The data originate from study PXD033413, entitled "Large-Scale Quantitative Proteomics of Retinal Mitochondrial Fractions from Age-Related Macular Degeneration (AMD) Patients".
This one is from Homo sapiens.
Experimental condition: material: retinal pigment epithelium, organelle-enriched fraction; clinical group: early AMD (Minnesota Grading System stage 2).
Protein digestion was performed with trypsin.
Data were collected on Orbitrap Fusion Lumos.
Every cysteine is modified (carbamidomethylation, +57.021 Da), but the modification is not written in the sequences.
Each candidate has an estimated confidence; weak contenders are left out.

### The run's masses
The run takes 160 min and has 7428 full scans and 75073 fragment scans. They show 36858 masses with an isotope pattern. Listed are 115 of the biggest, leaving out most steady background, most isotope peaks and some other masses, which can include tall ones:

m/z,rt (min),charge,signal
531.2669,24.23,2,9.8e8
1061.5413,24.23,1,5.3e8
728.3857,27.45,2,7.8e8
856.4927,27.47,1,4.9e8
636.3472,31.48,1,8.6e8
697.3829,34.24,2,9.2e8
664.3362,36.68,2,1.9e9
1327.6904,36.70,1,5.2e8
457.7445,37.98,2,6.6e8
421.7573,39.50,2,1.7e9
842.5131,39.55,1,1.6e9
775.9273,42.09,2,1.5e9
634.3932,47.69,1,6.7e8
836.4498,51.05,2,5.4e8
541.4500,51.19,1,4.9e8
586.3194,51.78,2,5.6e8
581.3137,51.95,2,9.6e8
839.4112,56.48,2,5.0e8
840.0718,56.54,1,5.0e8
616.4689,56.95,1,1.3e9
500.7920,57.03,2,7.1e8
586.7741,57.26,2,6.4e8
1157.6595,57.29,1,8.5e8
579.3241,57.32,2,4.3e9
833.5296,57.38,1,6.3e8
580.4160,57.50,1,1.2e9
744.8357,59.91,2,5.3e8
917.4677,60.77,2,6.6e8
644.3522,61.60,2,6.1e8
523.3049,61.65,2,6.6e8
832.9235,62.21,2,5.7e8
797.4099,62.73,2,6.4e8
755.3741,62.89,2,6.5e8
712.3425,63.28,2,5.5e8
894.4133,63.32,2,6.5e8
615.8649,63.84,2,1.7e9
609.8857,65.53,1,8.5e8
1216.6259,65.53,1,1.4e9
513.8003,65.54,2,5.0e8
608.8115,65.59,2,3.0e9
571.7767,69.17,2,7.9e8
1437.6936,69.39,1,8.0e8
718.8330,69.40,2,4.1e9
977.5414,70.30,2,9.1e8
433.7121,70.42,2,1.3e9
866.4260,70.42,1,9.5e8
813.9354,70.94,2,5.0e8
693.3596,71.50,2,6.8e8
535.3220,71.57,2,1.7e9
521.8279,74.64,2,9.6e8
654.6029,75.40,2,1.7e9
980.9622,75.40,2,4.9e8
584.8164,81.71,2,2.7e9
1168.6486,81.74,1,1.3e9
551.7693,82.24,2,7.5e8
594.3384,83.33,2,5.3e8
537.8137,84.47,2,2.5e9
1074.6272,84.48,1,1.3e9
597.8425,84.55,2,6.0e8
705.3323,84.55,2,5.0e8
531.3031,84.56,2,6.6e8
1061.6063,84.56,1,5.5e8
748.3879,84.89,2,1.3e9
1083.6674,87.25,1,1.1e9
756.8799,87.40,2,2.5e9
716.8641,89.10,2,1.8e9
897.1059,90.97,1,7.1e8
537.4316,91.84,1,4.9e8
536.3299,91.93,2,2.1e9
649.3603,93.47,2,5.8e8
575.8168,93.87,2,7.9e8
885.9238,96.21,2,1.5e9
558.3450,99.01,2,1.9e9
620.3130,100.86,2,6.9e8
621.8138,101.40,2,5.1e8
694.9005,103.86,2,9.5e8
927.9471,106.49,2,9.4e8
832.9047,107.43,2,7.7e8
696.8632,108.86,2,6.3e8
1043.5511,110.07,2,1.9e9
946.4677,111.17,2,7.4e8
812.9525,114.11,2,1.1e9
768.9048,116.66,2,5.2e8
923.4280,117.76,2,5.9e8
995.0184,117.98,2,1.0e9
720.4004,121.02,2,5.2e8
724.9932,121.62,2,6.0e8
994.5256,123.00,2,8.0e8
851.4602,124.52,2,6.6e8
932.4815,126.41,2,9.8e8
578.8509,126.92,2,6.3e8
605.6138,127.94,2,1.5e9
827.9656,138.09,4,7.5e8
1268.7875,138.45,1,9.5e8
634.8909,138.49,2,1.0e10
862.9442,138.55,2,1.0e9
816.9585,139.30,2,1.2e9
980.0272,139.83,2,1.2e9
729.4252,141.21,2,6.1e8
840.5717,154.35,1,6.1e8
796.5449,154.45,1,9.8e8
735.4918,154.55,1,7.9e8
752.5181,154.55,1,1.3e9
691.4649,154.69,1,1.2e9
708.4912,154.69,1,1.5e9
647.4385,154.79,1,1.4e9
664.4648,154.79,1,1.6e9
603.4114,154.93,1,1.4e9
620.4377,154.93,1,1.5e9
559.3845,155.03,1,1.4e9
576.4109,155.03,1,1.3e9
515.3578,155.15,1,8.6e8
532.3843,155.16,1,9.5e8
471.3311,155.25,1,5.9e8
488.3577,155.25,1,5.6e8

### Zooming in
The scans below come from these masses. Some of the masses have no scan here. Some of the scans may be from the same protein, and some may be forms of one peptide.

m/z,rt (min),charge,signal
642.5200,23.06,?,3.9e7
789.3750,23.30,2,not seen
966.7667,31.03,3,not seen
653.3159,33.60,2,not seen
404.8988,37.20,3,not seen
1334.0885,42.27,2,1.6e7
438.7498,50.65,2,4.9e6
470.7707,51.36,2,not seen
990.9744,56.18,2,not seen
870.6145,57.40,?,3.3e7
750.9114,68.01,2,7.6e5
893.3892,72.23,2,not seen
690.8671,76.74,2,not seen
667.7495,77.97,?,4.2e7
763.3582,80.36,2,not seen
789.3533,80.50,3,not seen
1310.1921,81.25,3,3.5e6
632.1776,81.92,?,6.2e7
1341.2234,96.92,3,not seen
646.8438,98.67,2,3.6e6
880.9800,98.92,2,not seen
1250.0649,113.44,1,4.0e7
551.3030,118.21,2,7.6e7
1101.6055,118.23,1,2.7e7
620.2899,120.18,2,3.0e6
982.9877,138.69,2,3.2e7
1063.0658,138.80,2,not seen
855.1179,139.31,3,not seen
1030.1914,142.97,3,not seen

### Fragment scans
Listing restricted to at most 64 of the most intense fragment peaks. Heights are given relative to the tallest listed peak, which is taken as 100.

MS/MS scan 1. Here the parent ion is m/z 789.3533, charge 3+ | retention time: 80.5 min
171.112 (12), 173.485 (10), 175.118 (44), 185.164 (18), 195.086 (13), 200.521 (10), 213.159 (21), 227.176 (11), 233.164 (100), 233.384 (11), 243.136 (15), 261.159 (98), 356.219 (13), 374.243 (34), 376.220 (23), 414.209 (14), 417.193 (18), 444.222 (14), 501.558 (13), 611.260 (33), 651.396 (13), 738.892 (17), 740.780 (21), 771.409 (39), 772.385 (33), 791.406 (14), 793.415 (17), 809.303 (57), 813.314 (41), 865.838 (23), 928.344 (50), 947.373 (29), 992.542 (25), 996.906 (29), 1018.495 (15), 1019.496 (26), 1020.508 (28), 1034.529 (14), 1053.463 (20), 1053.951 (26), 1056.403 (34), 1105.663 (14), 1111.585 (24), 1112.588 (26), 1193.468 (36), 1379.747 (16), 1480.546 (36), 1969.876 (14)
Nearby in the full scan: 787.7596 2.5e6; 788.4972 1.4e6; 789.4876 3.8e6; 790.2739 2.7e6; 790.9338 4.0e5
Interpretation: FLLVYLHGDDHQDSDEFCR
Reliability: 99%
Source protein: FAS-associated factor 2 (FAF2, Q96CS3)
Ion assignments:
- y(1), 175.12
- y(4), 611.26
- y(6), 813.31
- y(7), 928.34
- y(8), 1056.40
- y(9), 1193.47
- y(12), 1480.55
- y(12)²⁺, 740.78
- y(13)²⁺, 809.30
- y(14)²⁺, 865.84
- y(15)²⁺, 947.37
- y(16)²⁺, 996.91
- y(17)²⁺, 1053.46
- b(2), 261.16
- b(3), 374.24
- a(2), 233.16
- LV-CO internal, 185.16
- HG internal, 195.09
- LV internal, 213.16
- LL internal, 227.18
- LVY internal, 376.22

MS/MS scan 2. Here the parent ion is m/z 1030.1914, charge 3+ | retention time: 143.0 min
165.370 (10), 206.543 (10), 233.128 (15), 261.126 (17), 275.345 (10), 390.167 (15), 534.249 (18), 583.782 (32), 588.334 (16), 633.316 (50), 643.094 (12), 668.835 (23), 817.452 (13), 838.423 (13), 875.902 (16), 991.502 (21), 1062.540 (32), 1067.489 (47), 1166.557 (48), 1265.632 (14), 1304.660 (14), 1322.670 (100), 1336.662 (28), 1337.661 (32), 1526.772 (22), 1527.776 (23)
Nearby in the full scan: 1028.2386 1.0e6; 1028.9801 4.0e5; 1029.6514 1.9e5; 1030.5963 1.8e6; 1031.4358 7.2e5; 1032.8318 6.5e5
Interpretation: IPQCPLENDVVALLGFPYASSGENTGIVK
Reliability: 85%
Other contenders: PIQCPLENDVVALLGFPYASSGENTGIVK (5%)
Source protein: Protein sel-1 homolog 3 (SEL1L3, Q68CR1)
Ion assignments, taking the likeliest candidate:
- y(8), 817.45
- y(10), 991.50
- y(11), 1062.54
- y(13), 1322.67
- y(15), 1526.77
- b(7), 838.42
- b(9), 1067.49
- b(10), 1166.56
- b(11), 1265.63
- b(12), 1336.66
- y(13)-H2O, 1304.66
- PY-CO internal, 233.13
- PY internal, 261.13
- b(12) iso1, 1337.66
- y(15) iso1, 1527.78

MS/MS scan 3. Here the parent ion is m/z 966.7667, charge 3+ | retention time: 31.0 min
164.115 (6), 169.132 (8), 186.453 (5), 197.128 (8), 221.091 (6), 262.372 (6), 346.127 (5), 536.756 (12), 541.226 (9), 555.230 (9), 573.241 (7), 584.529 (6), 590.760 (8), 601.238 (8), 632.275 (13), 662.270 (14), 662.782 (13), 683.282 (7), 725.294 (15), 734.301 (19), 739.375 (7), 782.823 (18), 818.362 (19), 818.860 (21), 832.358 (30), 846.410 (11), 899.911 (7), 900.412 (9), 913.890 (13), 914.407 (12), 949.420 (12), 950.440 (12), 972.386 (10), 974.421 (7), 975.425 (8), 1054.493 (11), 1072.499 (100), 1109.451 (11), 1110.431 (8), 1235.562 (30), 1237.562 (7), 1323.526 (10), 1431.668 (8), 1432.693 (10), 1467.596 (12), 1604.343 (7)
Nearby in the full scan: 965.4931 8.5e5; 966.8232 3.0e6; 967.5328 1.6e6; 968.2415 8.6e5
Interpretation: YGEGGHYHAHVDSGPVYPETICSHTK
Reliability: 90%
Source protein: Transmembrane prolyl 4-hydroxylase (P4HTM, Q9NXG6)
Ion assignments:
- y(5), 632.28
- y(7), 846.41
- y(9), 1072.50
- y(9)²⁺, 536.76
- y(10), 1235.56
- y(12), 1431.67
- b(2), 221.09
- b(6), 601.24
- b(9), 972.39
- b(10), 1109.45
- b(10)²⁺, 555.23
- b(12), 1323.53
- b(12)²⁺, 662.27
- b(14), 1467.60
- b(14)²⁺, 734.30
- b(15)²⁺, 782.82
- b(16)²⁺, 832.36
- b(17)²⁺, 913.89
- y(9)-H2O, 1054.49
- y(22)-H2O²⁺, 1237.56
- b(14)-H2O²⁺, 725.29
- a(6), 573.24
- PV-CO internal, 169.13
- PV internal, 197.13

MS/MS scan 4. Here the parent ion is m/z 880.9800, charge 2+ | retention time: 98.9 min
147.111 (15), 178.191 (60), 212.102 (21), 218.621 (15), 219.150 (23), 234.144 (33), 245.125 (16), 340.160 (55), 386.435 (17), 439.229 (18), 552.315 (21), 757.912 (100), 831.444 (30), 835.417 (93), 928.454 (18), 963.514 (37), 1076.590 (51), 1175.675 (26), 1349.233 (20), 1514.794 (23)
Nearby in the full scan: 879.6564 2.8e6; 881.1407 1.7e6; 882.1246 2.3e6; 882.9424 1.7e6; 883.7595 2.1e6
Interpretation: VFPNQVLKPFLEDSK
Reliability: 99%
Source protein: Large ribosomal subunit protein uL10m (MRPL10, Q7Z7H8)
Ion assignments:
- y(1), 147.11
- y(2), 234.14
- y(7), 835.42
- y(8), 963.51
- y(9), 1076.59
- y(10), 1175.68
- y(13), 1514.79
- y(13)²⁺, 757.91
- y(14)²⁺, 831.44
- a(2), 219.15
- PN internal, 212.10
- FP internal, 245.13
- PNQ internal, 340.16
- PNQV internal, 439.23
- PNQVL internal, 552.32

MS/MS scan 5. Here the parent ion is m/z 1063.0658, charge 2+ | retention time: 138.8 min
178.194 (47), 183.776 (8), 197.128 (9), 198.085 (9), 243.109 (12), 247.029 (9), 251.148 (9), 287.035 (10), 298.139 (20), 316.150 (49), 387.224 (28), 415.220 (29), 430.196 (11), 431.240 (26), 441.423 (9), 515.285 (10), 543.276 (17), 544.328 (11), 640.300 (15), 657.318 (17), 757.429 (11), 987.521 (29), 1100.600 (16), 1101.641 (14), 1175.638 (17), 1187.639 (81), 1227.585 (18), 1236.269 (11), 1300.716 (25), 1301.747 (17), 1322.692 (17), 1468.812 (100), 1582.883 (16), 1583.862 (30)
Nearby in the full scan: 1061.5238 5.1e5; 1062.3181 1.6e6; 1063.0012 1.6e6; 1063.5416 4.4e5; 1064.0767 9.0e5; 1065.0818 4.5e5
Interpretation: LSDVQNPAISITENVLHFK
Reliability: 99%
Source protein: Very-long-chain (3R)-3-hydroxyacyl-CoA dehydratase 3 (HACD3, Q9P035)
Ion assignments:
- y(3), 431.24
- y(4), 544.33
- y(6), 757.43
- y(8), 987.52
- y(9), 1100.60
- y(10), 1187.64
- y(11), 1300.72
- y(13), 1468.81
- b(3), 316.15
- b(4), 415.22
- b(5), 543.28
- b(6), 657.32
- b(3)-H2O, 298.14
- b(6)-NH3, 640.30
- a(4), 387.22
- a(5), 515.29
- QN internal, 243.11
- LH internal, 251.15
- SDVQ internal, 430.20

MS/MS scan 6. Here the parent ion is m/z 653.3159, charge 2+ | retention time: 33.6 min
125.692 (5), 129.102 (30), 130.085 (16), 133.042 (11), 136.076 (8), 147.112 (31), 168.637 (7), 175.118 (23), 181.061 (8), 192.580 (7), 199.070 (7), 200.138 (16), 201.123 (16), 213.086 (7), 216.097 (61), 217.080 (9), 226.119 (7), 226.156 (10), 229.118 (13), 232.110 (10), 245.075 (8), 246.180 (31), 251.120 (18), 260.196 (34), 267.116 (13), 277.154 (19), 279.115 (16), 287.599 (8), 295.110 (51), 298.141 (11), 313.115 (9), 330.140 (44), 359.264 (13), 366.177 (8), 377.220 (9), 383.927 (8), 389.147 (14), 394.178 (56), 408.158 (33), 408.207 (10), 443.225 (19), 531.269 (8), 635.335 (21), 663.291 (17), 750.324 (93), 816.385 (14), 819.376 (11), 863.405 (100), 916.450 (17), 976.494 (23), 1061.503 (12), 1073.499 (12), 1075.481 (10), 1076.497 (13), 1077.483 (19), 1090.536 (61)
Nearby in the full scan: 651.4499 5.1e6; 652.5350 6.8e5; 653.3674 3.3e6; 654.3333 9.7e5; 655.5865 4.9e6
Interpretation: SQNILSTEEER
Reliability: 99%
Source protein: MFS-type transporter SLC18B1 (SLC18B1, Q6NT16)
Ion assignments:
- y(1), 175.12
- y(5), 663.29
- y(6), 750.32
- y(7), 863.41
- y(8), 976.49
- y(9), 1090.54
- b(2), 216.10
- b(3), 330.14
- b(4), 443.23
- y(9)-NH3, 1073.50
- b(2)-NH3, 199.07
- b(3)-NH3, 313.12
- LS internal, 201.12

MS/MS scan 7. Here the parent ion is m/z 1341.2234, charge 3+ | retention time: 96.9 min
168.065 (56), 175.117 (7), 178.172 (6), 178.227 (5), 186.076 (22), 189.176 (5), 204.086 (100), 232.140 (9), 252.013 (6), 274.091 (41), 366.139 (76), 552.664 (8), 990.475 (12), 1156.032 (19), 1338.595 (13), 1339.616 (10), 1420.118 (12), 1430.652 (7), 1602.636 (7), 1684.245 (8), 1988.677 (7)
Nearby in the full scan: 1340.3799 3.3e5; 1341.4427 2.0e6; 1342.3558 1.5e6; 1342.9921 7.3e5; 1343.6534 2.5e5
Interpretation: YSLNVTYNYPVHYFDGR with an N-glycan of about 1914 Da, composition not settled
Reliability: 90%
Source protein: Cell cycle control protein 50A (TMEM30A, Q9NV96)
Ion assignments:
- y(1), 175.12
- y(2), 232.14
- y(8), 990.48
- y(11), 1430.65
- HexNAc-2H2O oxonium, 168.07
- HexNAc-H2O oxonium, 186.08
- HexNAc oxonium, 204.09
- NeuAc-H2O oxonium, 274.09
- HexHexNAc oxonium, 366.14
- Y1²⁺, 1156.03
- Y3²⁺, 1338.60

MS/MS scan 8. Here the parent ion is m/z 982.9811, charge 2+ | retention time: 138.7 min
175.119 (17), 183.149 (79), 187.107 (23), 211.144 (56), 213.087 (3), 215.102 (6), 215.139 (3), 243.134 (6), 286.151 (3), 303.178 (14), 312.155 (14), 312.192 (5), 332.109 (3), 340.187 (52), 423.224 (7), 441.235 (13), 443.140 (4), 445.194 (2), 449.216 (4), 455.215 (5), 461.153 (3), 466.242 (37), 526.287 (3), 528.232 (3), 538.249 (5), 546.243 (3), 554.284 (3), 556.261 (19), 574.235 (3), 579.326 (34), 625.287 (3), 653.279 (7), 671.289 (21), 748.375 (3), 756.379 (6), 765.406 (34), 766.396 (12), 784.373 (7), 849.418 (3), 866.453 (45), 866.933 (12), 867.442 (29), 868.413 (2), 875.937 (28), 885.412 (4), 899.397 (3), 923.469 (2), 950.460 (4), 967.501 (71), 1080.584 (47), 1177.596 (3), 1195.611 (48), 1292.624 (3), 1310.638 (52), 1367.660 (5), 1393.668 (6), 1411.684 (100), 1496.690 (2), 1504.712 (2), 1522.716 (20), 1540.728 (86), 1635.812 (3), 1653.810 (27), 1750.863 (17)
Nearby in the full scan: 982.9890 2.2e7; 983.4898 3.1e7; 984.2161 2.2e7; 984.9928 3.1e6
Interpretation: DVPLETDDLTTWLYQR
Reliability: 99%
Source protein: Acyl-CoA:lysophosphatidylglycerol acyltransferase 1 (LPGAT1, Q92604)
Ion assignments:
- y(1), 175.12
- y(2), 303.18
- y(3), 466.24
- y(4), 579.33
- y(5), 765.41
- y(6), 866.45
- y(7), 967.50
- y(8), 1080.58
- y(9), 1195.61
- y(10), 1310.64
- y(11), 1411.68
- y(12), 1540.73
- y(13), 1653.81
- y(14), 1750.86
- y(14)²⁺, 875.94
- b(2), 215.10
- b(3), 312.16
- b(5), 554.28
- y(2)-NH3, 286.15
- y(3)-NH3, 449.22
- y(5)-NH3, 748.38
- y(6)-NH3, 849.42
- y(9)-H2O, 1177.60
- y(10)-H2O, 1292.62
- y(11)-H2O, 1393.67
- y(12)-H2O, 1522.72
- y(13)-H2O, 1635.81
- y(14)-H2O²⁺, 866.93
- a(2), 187.11
- a(5), 526.29
- PL-CO internal, 183.15
- PL internal, 211.14
- LT internal, 215.14
- LE internal, 243.13
- TDD internal, 332.11
- PLE internal, 340.19
- PLET internal, 441.24
- TDDL internal, 445.19
- ETDD internal, 461.15
- PLETD internal, 556.26
- PLETDD internal, 671.29

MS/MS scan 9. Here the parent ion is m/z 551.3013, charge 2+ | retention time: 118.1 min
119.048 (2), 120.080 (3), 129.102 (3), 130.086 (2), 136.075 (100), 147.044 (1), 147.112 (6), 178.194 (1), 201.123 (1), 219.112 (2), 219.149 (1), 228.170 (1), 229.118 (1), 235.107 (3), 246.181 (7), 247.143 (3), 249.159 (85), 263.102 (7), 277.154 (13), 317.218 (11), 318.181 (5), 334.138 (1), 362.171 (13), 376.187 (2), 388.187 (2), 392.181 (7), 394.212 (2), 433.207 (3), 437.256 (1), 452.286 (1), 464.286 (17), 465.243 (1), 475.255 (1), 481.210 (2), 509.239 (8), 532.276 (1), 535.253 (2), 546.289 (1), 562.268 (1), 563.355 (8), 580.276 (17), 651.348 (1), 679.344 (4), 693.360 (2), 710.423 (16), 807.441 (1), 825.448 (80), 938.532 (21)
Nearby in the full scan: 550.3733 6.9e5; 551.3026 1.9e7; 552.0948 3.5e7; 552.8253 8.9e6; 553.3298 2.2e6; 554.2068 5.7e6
Interpretation: YLDFVFAVK
Reliability: 99%
Source protein: Lysosome-associated membrane glycoprotein 2 (LAMP2, P13473)
Ion assignments:
- y(1), 147.11
- y(2), 246.18
- y(3), 317.22
- y(4), 464.29
- y(5), 563.36
- y(6), 710.42
- y(7), 825.45
- y(8), 938.53
- b(2), 277.15
- b(3), 392.18
- y(1)-H2O, 129.10
- y(1)-NH3, 130.09
- y(2)-H2O, 228.17
- y(7)-H2O, 807.44
- a(2), 249.16
- LD-CO internal, 201.12
- FA internal, 219.11
- FV-CO internal, 219.15
- LD internal, 229.12
- DF-CO internal, 235.11
- FV internal, 247.14
- DF internal, 263.10
- VFA internal, 318.18
- DFV internal, 362.17
- LDF internal, 376.19
- FVF internal, 394.21
- LDFV internal, 475.26
- DFVF internal, 509.24
- imm. F, 120.08
- imm. Y, 136.08

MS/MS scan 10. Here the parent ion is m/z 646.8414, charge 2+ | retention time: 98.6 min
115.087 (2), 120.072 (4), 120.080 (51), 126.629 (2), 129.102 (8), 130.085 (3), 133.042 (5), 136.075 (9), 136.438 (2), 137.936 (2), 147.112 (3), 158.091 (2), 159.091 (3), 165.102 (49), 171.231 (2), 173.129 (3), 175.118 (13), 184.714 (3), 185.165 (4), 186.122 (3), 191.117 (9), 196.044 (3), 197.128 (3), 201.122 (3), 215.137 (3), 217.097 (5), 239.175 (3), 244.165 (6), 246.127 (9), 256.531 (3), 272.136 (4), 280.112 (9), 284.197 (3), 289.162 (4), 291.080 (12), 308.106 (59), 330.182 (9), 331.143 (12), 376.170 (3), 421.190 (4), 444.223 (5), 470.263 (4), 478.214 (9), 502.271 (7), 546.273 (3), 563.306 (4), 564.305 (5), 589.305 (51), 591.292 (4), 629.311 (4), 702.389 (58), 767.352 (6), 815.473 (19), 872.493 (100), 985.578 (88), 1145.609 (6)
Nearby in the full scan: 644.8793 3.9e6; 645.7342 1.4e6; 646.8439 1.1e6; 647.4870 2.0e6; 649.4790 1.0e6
Interpretation: FCLGLLSNVNR
Reliability: 99%
Source protein: Mothers against decapentaplegic homolog 2 (SMAD2, Q15796) (or a close relative)
Ion assignments:
- y(1), 175.12
- y(2), 289.16
- y(4), 502.27
- y(5), 589.31
- y(6), 702.39
- y(7), 815.47
- y(8), 872.49
- y(9), 985.58
- y(10), 1145.61
- b(2), 308.11
- b(3), 421.19
- b(4), 478.21
- b(5), 591.29
- y(1)-NH3, 158.09
- y(2)-NH3, 272.14
- y(10)-H2O²⁺, 564.31
- a(2), 280.11
- LS-CO internal, 173.13
- LS internal, 201.12
- LGL internal, 284.20
- CLG internal, 331.14
- CLGL internal, 444.22
- imm. F, 120.08
- imm. C(cam), 133.04

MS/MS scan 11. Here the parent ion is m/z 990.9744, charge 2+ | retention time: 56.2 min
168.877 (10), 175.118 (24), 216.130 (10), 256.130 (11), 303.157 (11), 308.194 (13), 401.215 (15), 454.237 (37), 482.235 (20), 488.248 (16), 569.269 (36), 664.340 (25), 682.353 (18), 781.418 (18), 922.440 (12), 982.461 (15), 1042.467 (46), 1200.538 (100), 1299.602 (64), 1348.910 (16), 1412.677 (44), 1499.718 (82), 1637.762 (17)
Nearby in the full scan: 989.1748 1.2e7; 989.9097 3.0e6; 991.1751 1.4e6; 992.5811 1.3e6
Interpretation: TTAAHSLVGTPYYMSPER
Reliability: 90%
Source protein: Serine/threonine-protein kinase Nek6 (NEK6, Q9HC98) (or a close relative)
Ion assignments:
- y(1), 175.12
- y(3), 401.22
- y(4), 488.25
- y(8), 1042.47
- y(10), 1200.54
- y(11), 1299.60
- y(12), 1412.68
- y(13), 1499.72
- b(5), 482.24
- b(6), 569.27
- b(7), 682.35
- b(8), 781.42
- b(3)-H2O, 256.13
- b(7)-H2O, 664.34
- precursor-NH3²⁺, 982.46

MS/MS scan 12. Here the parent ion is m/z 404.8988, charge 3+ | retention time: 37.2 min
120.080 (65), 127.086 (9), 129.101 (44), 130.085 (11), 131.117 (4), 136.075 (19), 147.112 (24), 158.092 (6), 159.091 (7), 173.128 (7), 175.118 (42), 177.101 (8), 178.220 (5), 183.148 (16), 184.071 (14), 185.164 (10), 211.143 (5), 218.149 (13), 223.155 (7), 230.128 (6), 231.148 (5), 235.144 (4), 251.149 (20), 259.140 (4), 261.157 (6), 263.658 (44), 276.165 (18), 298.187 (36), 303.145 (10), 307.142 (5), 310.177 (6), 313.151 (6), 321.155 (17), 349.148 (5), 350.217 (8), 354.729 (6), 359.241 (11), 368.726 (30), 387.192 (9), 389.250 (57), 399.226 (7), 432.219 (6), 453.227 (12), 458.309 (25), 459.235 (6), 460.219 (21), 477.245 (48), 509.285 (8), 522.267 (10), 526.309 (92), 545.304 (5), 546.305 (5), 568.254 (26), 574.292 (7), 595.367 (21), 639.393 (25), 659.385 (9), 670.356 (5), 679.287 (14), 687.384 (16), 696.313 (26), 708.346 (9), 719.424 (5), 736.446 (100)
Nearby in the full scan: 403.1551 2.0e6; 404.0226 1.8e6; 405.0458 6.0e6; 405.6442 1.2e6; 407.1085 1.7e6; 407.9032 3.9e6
Interpretation: KGSGFPIHLTR
Reliability: 99%
Source protein: Cytochrome P450 7B1 (CYP7B1, O75881)
Ion assignments:
- y(1), 175.12
- y(2), 276.17
- y(3), 389.25
- y(4), 526.31
- y(4)²⁺, 263.66
- y(5), 639.39
- y(6), 736.45
- y(6)²⁺, 368.73
- b(5), 477.25
- b(6), 574.29
- b(7), 687.38
- y(1)-NH3, 158.09
- y(2)-NH3, 259.14
- y(4)-NH3, 509.29
- y(6)-NH3, 719.42
- b(4)-NH3, 313.15
- b(5)-H2O, 459.24
- b(5)-NH3, 460.22
- b(7)-NH3, 670.36
- a(6), 546.31
- a(7), 659.39
- precursor-NH3³⁺, 399.23
- PI-CO internal, 183.15
- PI internal, 211.14
- IH-CO internal, 223.16
- IH internal, 251.15
- GSGF internal, 349.15
- imm. F, 120.08

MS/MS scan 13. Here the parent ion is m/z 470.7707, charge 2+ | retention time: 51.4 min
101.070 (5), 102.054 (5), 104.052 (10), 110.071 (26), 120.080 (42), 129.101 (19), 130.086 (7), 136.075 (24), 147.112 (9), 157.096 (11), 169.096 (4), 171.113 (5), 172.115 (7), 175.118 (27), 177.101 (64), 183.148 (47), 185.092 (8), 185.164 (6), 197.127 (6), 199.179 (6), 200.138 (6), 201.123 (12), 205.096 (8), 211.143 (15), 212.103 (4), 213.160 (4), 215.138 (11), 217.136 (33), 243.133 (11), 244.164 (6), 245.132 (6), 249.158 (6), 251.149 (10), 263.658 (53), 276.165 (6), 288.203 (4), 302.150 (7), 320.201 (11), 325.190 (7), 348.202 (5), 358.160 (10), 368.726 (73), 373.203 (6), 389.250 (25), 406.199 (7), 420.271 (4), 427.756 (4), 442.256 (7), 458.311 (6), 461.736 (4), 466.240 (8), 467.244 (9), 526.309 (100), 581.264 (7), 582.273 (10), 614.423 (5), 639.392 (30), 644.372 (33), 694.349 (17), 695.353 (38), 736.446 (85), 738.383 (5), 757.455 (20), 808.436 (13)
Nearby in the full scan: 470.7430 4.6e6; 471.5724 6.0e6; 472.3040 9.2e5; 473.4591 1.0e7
Compared with scan 12, the neutral mass is about 272.15 Da lighter. Shared peaks include scan 12's y(1), y(2), y(3), y(4), y(4)²⁺, y(5), y(6) and y(6)²⁺. Moved by the same mass: scan 12's b(5) to 205.10 (b(2) here), b(6) to 302.15 (b(3) here).
Interpretation: GFPIHLTR
Reliability: 99%
Source protein: Cytochrome P450 7B1 (CYP7B1, O75881)
Ion assignments:
- y(1), 175.12
- y(2), 276.17
- y(3), 389.25
- y(4), 526.31
- y(4)²⁺, 263.66
- y(5), 639.39
- y(5)²⁺, 320.20
- y(6), 736.45
- y(6)²⁺, 368.73
- y(7)²⁺, 442.26
- b(2), 205.10
- b(3), 302.15
- a(2), 177.10
- PI-CO internal, 183.15
- LT-H2O internal, 197.13
- PI internal, 211.14
- LT internal, 215.14
- IH internal, 251.15
- PIH internal, 348.20
- imm. H, 110.07
- imm. F, 120.08

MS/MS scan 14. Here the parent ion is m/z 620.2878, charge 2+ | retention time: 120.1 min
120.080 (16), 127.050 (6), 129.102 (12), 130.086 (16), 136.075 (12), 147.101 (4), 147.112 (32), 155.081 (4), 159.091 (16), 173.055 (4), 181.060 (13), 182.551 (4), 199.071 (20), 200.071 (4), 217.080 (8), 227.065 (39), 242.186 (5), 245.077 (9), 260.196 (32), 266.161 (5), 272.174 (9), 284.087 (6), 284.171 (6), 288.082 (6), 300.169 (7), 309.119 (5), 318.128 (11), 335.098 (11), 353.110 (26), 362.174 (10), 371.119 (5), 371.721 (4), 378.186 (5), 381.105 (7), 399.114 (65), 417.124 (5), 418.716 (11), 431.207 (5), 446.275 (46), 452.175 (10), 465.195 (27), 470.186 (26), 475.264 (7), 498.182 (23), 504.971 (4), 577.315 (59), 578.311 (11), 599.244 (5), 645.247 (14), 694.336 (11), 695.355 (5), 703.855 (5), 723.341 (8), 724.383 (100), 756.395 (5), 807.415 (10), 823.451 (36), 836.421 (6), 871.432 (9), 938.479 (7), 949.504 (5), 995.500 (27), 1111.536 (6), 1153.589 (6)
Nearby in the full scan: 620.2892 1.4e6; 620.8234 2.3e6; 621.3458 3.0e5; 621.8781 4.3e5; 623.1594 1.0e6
Interpretation: EDGDVFMWLK
Reliability: 99%
Source protein: Protein sel-1 homolog 3 (SEL1L3, Q68CR1)
Ion assignments:
- y(1), 147.11
- y(2), 260.20
- y(3), 446.28
- y(4), 577.32
- y(5), 724.38
- y(6), 823.45
- y(7), 938.48
- y(8), 995.50
- b(2), 245.08
- b(4), 417.12
- y(1)-H2O, 129.10
- y(1)-NH3, 130.09
- y(2)-H2O, 242.19
- b(2)-H2O, 227.07
- b(3)-H2O, 284.09
- b(4)-H2O, 399.11
- b(5)-H2O, 498.18
- b(6)-H2O, 645.25
- a(2), 217.08
- DG internal, 173.06
- WL-CO internal, 272.17
- DGD internal, 288.08
- WL internal, 300.17
- MW internal, 318.13
- VFM internal, 378.19
- MWL internal, 431.21
- FMW internal, 465.20
- imm. F, 120.08
- imm. W, 159.09

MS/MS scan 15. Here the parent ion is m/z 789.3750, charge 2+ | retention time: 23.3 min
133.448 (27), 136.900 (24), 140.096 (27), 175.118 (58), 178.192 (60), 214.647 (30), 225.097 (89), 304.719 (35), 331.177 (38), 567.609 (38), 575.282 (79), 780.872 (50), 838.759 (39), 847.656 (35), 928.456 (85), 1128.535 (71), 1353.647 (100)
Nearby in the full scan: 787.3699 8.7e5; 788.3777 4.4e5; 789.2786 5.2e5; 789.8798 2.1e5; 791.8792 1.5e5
Interpretation: HSPQEAPHVQYER
Reliability: 90%
Source protein: Ciliary neurotrophic factor receptor subunit alpha (CNTFR, P26992)
Ion assignments:
- y(1), 175.12
- y(7), 928.46
- y(9), 1128.54
- y(11), 1353.65
- b(2), 225.10

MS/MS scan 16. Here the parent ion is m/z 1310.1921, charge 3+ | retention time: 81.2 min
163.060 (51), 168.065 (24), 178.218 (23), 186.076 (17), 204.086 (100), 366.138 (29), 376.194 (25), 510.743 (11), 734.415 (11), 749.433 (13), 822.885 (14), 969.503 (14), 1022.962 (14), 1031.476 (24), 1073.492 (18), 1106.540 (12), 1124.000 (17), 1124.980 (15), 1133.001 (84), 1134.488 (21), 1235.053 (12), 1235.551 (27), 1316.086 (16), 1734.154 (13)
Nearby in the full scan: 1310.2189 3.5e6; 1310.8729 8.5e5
Interpretation: no reliable match

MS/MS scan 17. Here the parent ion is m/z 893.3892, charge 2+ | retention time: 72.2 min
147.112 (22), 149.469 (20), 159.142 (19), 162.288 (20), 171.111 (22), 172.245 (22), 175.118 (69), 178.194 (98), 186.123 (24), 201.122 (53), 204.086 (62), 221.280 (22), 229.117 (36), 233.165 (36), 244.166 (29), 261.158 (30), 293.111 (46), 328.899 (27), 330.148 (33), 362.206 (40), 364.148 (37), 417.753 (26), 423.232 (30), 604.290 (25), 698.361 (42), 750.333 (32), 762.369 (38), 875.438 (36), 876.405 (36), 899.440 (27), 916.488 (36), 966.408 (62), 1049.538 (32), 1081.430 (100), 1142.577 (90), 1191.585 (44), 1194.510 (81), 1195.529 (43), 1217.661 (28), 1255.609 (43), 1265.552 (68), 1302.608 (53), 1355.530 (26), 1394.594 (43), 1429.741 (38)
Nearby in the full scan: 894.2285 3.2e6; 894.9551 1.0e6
Interpretation: DLYEAIDSEGHSYMR
Reliability: 99%
Source protein: Small integral membrane protein 8 (SMIM8, Q96KF7)
Ion assignments:
- y(1), 175.12
- y(6), 750.33
- y(8), 966.41
- y(9), 1081.43
- y(10), 1194.51
- y(11), 1265.55
- y(12), 1394.59
- b(2), 229.12
- a(2), 201.12
- YEA internal, 364.15

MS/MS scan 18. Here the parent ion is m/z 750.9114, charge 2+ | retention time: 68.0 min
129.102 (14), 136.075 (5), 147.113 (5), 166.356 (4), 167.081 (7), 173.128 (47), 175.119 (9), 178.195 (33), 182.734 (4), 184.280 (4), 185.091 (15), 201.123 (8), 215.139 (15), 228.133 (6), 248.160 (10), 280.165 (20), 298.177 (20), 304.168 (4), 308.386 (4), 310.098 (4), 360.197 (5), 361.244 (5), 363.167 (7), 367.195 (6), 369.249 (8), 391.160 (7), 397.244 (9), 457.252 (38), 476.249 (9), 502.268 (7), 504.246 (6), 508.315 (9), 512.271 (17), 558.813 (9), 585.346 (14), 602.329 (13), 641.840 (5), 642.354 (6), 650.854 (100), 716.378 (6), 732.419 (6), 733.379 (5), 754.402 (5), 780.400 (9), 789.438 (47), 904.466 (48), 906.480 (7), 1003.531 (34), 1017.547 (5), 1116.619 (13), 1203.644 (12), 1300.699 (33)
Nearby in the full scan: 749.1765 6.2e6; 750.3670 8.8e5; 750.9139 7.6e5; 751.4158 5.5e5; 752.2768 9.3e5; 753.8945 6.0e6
Interpretation: SIPSLVDGFKPGQR
Reliability: 99%
Source protein: DNA topoisomerase 2-beta (TOP2B, Q02880)
Ion assignments:
- y(1), 175.12
- y(3), 360.20
- y(4), 457.25
- y(5), 585.35
- y(6), 732.42
- y(7), 789.44
- y(8), 904.47
- y(9), 1003.53
- y(9)²⁺, 502.27
- y(10), 1116.62
- y(10)²⁺, 558.81
- y(11), 1203.64
- y(11)²⁺, 602.33
- y(12), 1300.70
- y(12)²⁺, 650.85
- b(2), 201.12
- b(3), 298.18
- b(3)-H2O, 280.17
- b(4)-H2O, 367.20
- a(2), 173.13
- PS-H2O internal, 167.08
- PS internal, 185.09
- PSLV internal, 397.24
- PSLVD internal, 512.27

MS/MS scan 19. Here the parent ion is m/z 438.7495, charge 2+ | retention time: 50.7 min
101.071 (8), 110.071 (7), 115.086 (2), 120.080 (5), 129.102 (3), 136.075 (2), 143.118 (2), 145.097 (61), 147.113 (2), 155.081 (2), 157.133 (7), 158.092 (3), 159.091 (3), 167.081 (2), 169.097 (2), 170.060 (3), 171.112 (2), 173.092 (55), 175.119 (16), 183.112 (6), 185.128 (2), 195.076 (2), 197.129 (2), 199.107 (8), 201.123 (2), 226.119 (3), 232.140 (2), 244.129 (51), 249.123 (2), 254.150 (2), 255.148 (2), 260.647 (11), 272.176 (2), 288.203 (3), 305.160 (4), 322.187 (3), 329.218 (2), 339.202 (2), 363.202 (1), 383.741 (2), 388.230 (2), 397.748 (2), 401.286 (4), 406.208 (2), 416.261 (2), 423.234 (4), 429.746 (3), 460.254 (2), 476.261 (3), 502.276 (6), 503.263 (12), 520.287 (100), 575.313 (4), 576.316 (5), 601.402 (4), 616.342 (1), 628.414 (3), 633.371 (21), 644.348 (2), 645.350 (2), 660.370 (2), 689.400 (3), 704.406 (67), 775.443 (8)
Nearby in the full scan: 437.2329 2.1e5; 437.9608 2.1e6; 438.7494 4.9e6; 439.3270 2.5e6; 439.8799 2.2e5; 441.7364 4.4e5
Interpretation: TAALPTFR
Reliability: 99%
Source protein: Cell cycle control protein 50A (TMEM30A, Q9NV96) (or a close relative)
Ion assignments:
- y(1), 175.12
- y(2), 322.19
- y(3), 423.23
- y(4), 520.29
- y(4)²⁺, 260.65
- y(5), 633.37
- y(6), 704.41
- y(7), 775.44
- y(7)²⁺, 388.23
- b(2), 173.09
- b(3), 244.13
- y(1)-NH3, 158.09
- y(2)-NH3, 305.16
- y(3)-NH3, 406.21
- y(4)-H2O, 502.28
- y(4)-NH3, 503.26
- y(5)-NH3, 616.34
- b(2)-H2O, 155.08
- b(3)-H2O, 226.12
- b(4)-H2O, 339.20
- a(2), 145.10
- precursor-H2O²⁺, 429.75
- AL-CO internal, 157.13
- PT-CO internal, 171.11
- AL internal, 185.13
- PT internal, 199.11
- TF internal, 249.12
- imm. F, 120.08

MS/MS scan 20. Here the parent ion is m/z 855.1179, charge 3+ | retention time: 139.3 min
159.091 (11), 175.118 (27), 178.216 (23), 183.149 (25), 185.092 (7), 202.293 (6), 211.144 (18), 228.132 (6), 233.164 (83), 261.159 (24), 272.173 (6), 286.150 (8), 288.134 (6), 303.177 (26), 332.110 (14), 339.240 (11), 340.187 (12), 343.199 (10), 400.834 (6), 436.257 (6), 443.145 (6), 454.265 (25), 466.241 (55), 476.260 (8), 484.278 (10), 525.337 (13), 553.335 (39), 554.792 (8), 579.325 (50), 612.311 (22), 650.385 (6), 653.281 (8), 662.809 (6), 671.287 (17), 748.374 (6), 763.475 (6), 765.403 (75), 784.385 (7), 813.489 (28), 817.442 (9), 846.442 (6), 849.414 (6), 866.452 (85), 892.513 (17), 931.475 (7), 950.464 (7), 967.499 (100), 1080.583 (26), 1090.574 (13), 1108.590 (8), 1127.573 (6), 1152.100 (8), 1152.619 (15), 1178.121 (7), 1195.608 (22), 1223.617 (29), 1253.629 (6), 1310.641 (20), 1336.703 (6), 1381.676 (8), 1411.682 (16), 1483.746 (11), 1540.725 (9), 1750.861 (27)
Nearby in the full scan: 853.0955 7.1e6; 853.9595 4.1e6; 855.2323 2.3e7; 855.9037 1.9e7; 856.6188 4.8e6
Against scan 8, the neutral mass is about 598.38 Da heavier. The peaks in common include scan 8's y(6), y(7), y(8), y(9), y(10), y(11), y(12) and y(14). Moved by the same mass: that scan's b(2) to 813.49 (b(7) here).
Interpretation: IFPIKDVPLETDDLTTWLYQR
Reliability: 99%
Source protein: Acyl-CoA:lysophosphatidylglycerol acyltransferase 1 (LPGAT1, Q92604)
Ion assignments:
- y(1), 175.12
- y(2), 303.18
- y(3), 466.24
- y(4), 579.33
- y(5), 765.40
- y(6), 866.45
- y(7), 967.50
- y(8), 1080.58
- y(9), 1195.61
- y(10), 1310.64
- y(11), 1411.68
- y(12), 1540.73
- y(14), 1750.86
- y(19)²⁺, 1152.10
- b(2), 261.16
- b(7), 813.49
- y(2)-NH3, 286.15
- y(5)-NH3, 748.37
- y(7)-NH3, 950.46
- a(2), 233.16
- PI-CO internal, 183.15
- PI internal, 211.14
- TW internal, 288.13
- TDD internal, 332.11
- PIK internal, 339.24
- PLE internal, 340.19
- KDV internal, 343.20
- PIKD internal, 454.27
- PIKDV internal, 553.34
- PIKDVP internal, 650.39
- PLETDD internal, 671.29
- imm. W, 159.09

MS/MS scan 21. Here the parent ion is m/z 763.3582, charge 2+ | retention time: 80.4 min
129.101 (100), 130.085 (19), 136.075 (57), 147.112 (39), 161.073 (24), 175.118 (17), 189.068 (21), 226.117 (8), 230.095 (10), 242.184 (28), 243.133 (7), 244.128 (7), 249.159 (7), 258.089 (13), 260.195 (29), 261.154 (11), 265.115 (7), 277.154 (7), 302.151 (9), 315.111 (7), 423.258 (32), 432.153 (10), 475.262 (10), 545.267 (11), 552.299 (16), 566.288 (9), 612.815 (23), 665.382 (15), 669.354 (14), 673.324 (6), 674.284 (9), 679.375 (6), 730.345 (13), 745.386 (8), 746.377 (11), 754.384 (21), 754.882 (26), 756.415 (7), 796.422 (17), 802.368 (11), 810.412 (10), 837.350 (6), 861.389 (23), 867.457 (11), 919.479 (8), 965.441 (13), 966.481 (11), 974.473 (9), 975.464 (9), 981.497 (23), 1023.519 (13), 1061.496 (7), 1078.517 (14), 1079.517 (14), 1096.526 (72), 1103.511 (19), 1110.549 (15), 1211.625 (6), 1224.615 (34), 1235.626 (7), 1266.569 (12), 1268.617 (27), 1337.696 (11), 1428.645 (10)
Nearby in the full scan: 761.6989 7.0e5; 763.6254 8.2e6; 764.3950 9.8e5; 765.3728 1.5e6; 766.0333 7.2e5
Interpretation: PCGTSGGVMIYIDR
Reliability: 98%
Source protein: Erlin-1 (ERLIN1, O75477)
Ion assignments:
- y(1), 175.12
- y(4), 566.29
- y(5), 679.38
- y(6), 810.41
- y(9), 1023.52
- y(10), 1110.55
- y(12), 1268.62
- y(13), 1428.65
- b(2), 258.09
- b(3), 315.11
- a(2), 230.10
- imm. Y, 136.08

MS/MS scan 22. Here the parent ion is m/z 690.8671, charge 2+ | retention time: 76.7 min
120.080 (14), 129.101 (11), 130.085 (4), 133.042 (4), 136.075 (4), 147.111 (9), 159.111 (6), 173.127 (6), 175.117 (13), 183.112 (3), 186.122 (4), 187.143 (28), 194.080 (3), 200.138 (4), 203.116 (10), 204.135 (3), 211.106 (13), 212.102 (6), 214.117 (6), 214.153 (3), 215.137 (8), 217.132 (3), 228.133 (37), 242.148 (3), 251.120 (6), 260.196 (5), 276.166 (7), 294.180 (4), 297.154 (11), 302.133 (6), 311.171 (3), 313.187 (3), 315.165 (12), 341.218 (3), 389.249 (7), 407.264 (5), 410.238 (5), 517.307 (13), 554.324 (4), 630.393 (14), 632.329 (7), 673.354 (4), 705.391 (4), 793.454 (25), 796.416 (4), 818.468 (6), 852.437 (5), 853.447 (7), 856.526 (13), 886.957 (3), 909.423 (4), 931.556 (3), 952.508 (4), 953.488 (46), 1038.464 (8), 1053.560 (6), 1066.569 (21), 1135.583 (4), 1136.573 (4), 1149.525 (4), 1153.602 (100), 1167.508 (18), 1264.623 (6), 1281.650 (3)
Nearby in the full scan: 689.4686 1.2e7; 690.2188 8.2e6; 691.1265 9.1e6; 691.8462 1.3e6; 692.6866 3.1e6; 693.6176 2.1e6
Interpretation: VQSLCYLQLTR
Reliability: 99%
Source protein: WD repeat and FYVE domain-containing protein 1 (WDFY1, Q8IWB7)
Ion assignments:
- y(1), 175.12
- y(2), 276.17
- y(3), 389.25
- y(4), 517.31
- y(5), 630.39
- y(6), 793.45
- y(7), 953.49
- y(8), 1066.57
- y(9), 1153.60
- y(10), 1281.65
- b(2), 228.13
- b(3), 315.17
- y(9)-H2O, 1135.58
- y(9)-NH3, 1136.57
- y(10)-NH3, 1264.62
- y(10)-H2O²⁺, 632.33
- b(2)-NH3, 211.11
- b(3)-H2O, 297.15
- b(4)-H2O, 410.24
- a(2), 200.14
- LQ-CO internal, 214.15
- LQ internal, 242.15
- imm. C(cam), 133.04
- imm. Y, 136.08
Further peaks fit a co-eluting peptide: TLEEDEEELFK, charge 2, m/z 691.32; its peaks: y(1) 147.11, b(2) 215.14, y(2) 294.18, y(3) 407.26, y(7) 909.42, y(8) 1038.46, y(9) 1167.51

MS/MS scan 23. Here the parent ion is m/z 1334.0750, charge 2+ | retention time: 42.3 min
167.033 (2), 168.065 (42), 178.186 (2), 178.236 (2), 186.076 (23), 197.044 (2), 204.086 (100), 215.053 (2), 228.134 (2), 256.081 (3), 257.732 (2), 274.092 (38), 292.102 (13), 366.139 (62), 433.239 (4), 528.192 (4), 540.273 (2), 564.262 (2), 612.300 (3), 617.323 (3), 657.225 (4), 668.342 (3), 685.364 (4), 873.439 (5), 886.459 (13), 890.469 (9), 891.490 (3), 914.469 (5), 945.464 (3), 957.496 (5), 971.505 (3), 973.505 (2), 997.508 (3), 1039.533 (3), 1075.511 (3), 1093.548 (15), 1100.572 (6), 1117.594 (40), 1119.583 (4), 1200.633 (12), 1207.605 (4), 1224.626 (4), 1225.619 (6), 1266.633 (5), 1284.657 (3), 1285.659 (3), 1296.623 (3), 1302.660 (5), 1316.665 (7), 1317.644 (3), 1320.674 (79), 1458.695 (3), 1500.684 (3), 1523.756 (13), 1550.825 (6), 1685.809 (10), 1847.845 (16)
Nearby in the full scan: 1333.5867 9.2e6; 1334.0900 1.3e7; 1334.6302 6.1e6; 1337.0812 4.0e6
Interpretation: VQPFN(HexNAc3Hex4NeuAc1)VTQGK selected as M+1
Reliability: 90%
Source protein: Lysosome-associated membrane glycoprotein 2 (LAMP2, P13473)
Ion assignments:
- y(4), 433.24
- y(8), 890.47
- b(2), 228.13
- b(6), 685.36
- b(8), 914.47
- y(8)-NH3, 873.44
- b(6)-NH3, 668.34
- HexNAc-2H2O oxonium, 168.07
- HexNAc-H2O oxonium, 186.08
- HexNAc oxonium, 204.09
- NeuAc-H2O oxonium, 274.09
- NeuAc oxonium, 292.10
- HexHexNAc oxonium, 366.14
- Hex2HexNAc oxonium, 528.19
- Y0, 1117.59
- Y1, 1320.67
- Y2, 1523.76
- Y3, 1685.81
- Y4, 1847.85

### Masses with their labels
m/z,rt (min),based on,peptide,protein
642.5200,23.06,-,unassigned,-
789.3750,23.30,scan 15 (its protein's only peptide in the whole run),HSPQEAPHVQYER,CNTFR (rests on one peptide)
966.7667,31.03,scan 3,YGEGGHYHAHVDSGPVYPETICSHTK,P4HTM
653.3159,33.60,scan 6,SQNILSTEEER,SLC18B1
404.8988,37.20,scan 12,KGSGFPIHLTR,CYP7B1
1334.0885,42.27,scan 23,VQPFN(HexNAc3Hex4NeuAc1)VTQGK selected as M+1,LAMP2
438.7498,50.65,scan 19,TAALPTFR,TMEM30A (or a close relative)
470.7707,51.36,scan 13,GFPIHLTR,CYP7B1
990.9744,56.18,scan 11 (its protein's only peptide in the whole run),TTAAHSLVGTPYYMSPER,NEK6 (or a close relative) (rests on one peptide)
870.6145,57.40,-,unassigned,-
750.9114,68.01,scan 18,SIPSLVDGFKPGQR,TOP2B
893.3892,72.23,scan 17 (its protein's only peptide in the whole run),DLYEAIDSEGHSYMR,SMIM8 (rests on one peptide)
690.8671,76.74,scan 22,VQSLCYLQLTR,WDFY1
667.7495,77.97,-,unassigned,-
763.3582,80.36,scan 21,PCGTSGGVMIYIDR,ERLIN1
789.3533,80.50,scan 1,FLLVYLHGDDHQDSDEFCR,FAF2
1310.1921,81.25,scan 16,unassigned,-
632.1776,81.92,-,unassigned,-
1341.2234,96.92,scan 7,"YSLNVTYNYPVHYFDGR, glycosylated (about 1914 Da of glycan, composition uncertain)",TMEM30A
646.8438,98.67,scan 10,FCLGLLSNVNR,SMAD2 (or a close relative)
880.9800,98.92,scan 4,VFPNQVLKPFLEDSK,MRPL10
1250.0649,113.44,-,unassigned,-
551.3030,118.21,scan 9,YLDFVFAVK,LAMP2
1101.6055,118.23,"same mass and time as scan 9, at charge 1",YLDFVFAVK,LAMP2
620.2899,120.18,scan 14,EDGDVFMWLK,SEL1L3
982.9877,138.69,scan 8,DVPLETDDLTTWLYQR,LPGAT1
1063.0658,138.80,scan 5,LSDVQNPAISITENVLHFK,HACD3
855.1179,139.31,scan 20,IFPIKDVPLETDDLTTWLYQR,LPGAT1
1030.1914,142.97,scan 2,IPQCPLENDVVALLGFPYASSGENTGIVK,SEL1L3

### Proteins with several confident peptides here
- Scans 2 and 14: 2 peptides of Protein sel-1 homolog 3 (SEL1L3, Q68CR1). These scans cover residues 237-265 and 672-681 of its 1132 residues.
- Scans 7 and 19: 2 peptides of Cell cycle control protein 50A (TMEM30A, Q9NV96). These scans cover residues 263-270 and 291-307 of its 361 residues. 1 of the peptides could also come from a close relative.
- Scans 8 and 20: 2 peptides of Acyl-CoA:lysophosphatidylglycerol acyltransferase 1 (LPGAT1, Q92604). These scans cover residues 286-306 of its 370 residues.
- Scans 9 and 23: 2 peptides of Lysosome-associated membrane glycoprotein 2 (LAMP2, P13473). These scans cover residues 281-289 and 352-361 of its 410 residues.
- Scans 12 and 13: 2 peptides of Cytochrome P450 7B1 (CYP7B1, O75881). These scans cover residues 333-343 of its 506 residues.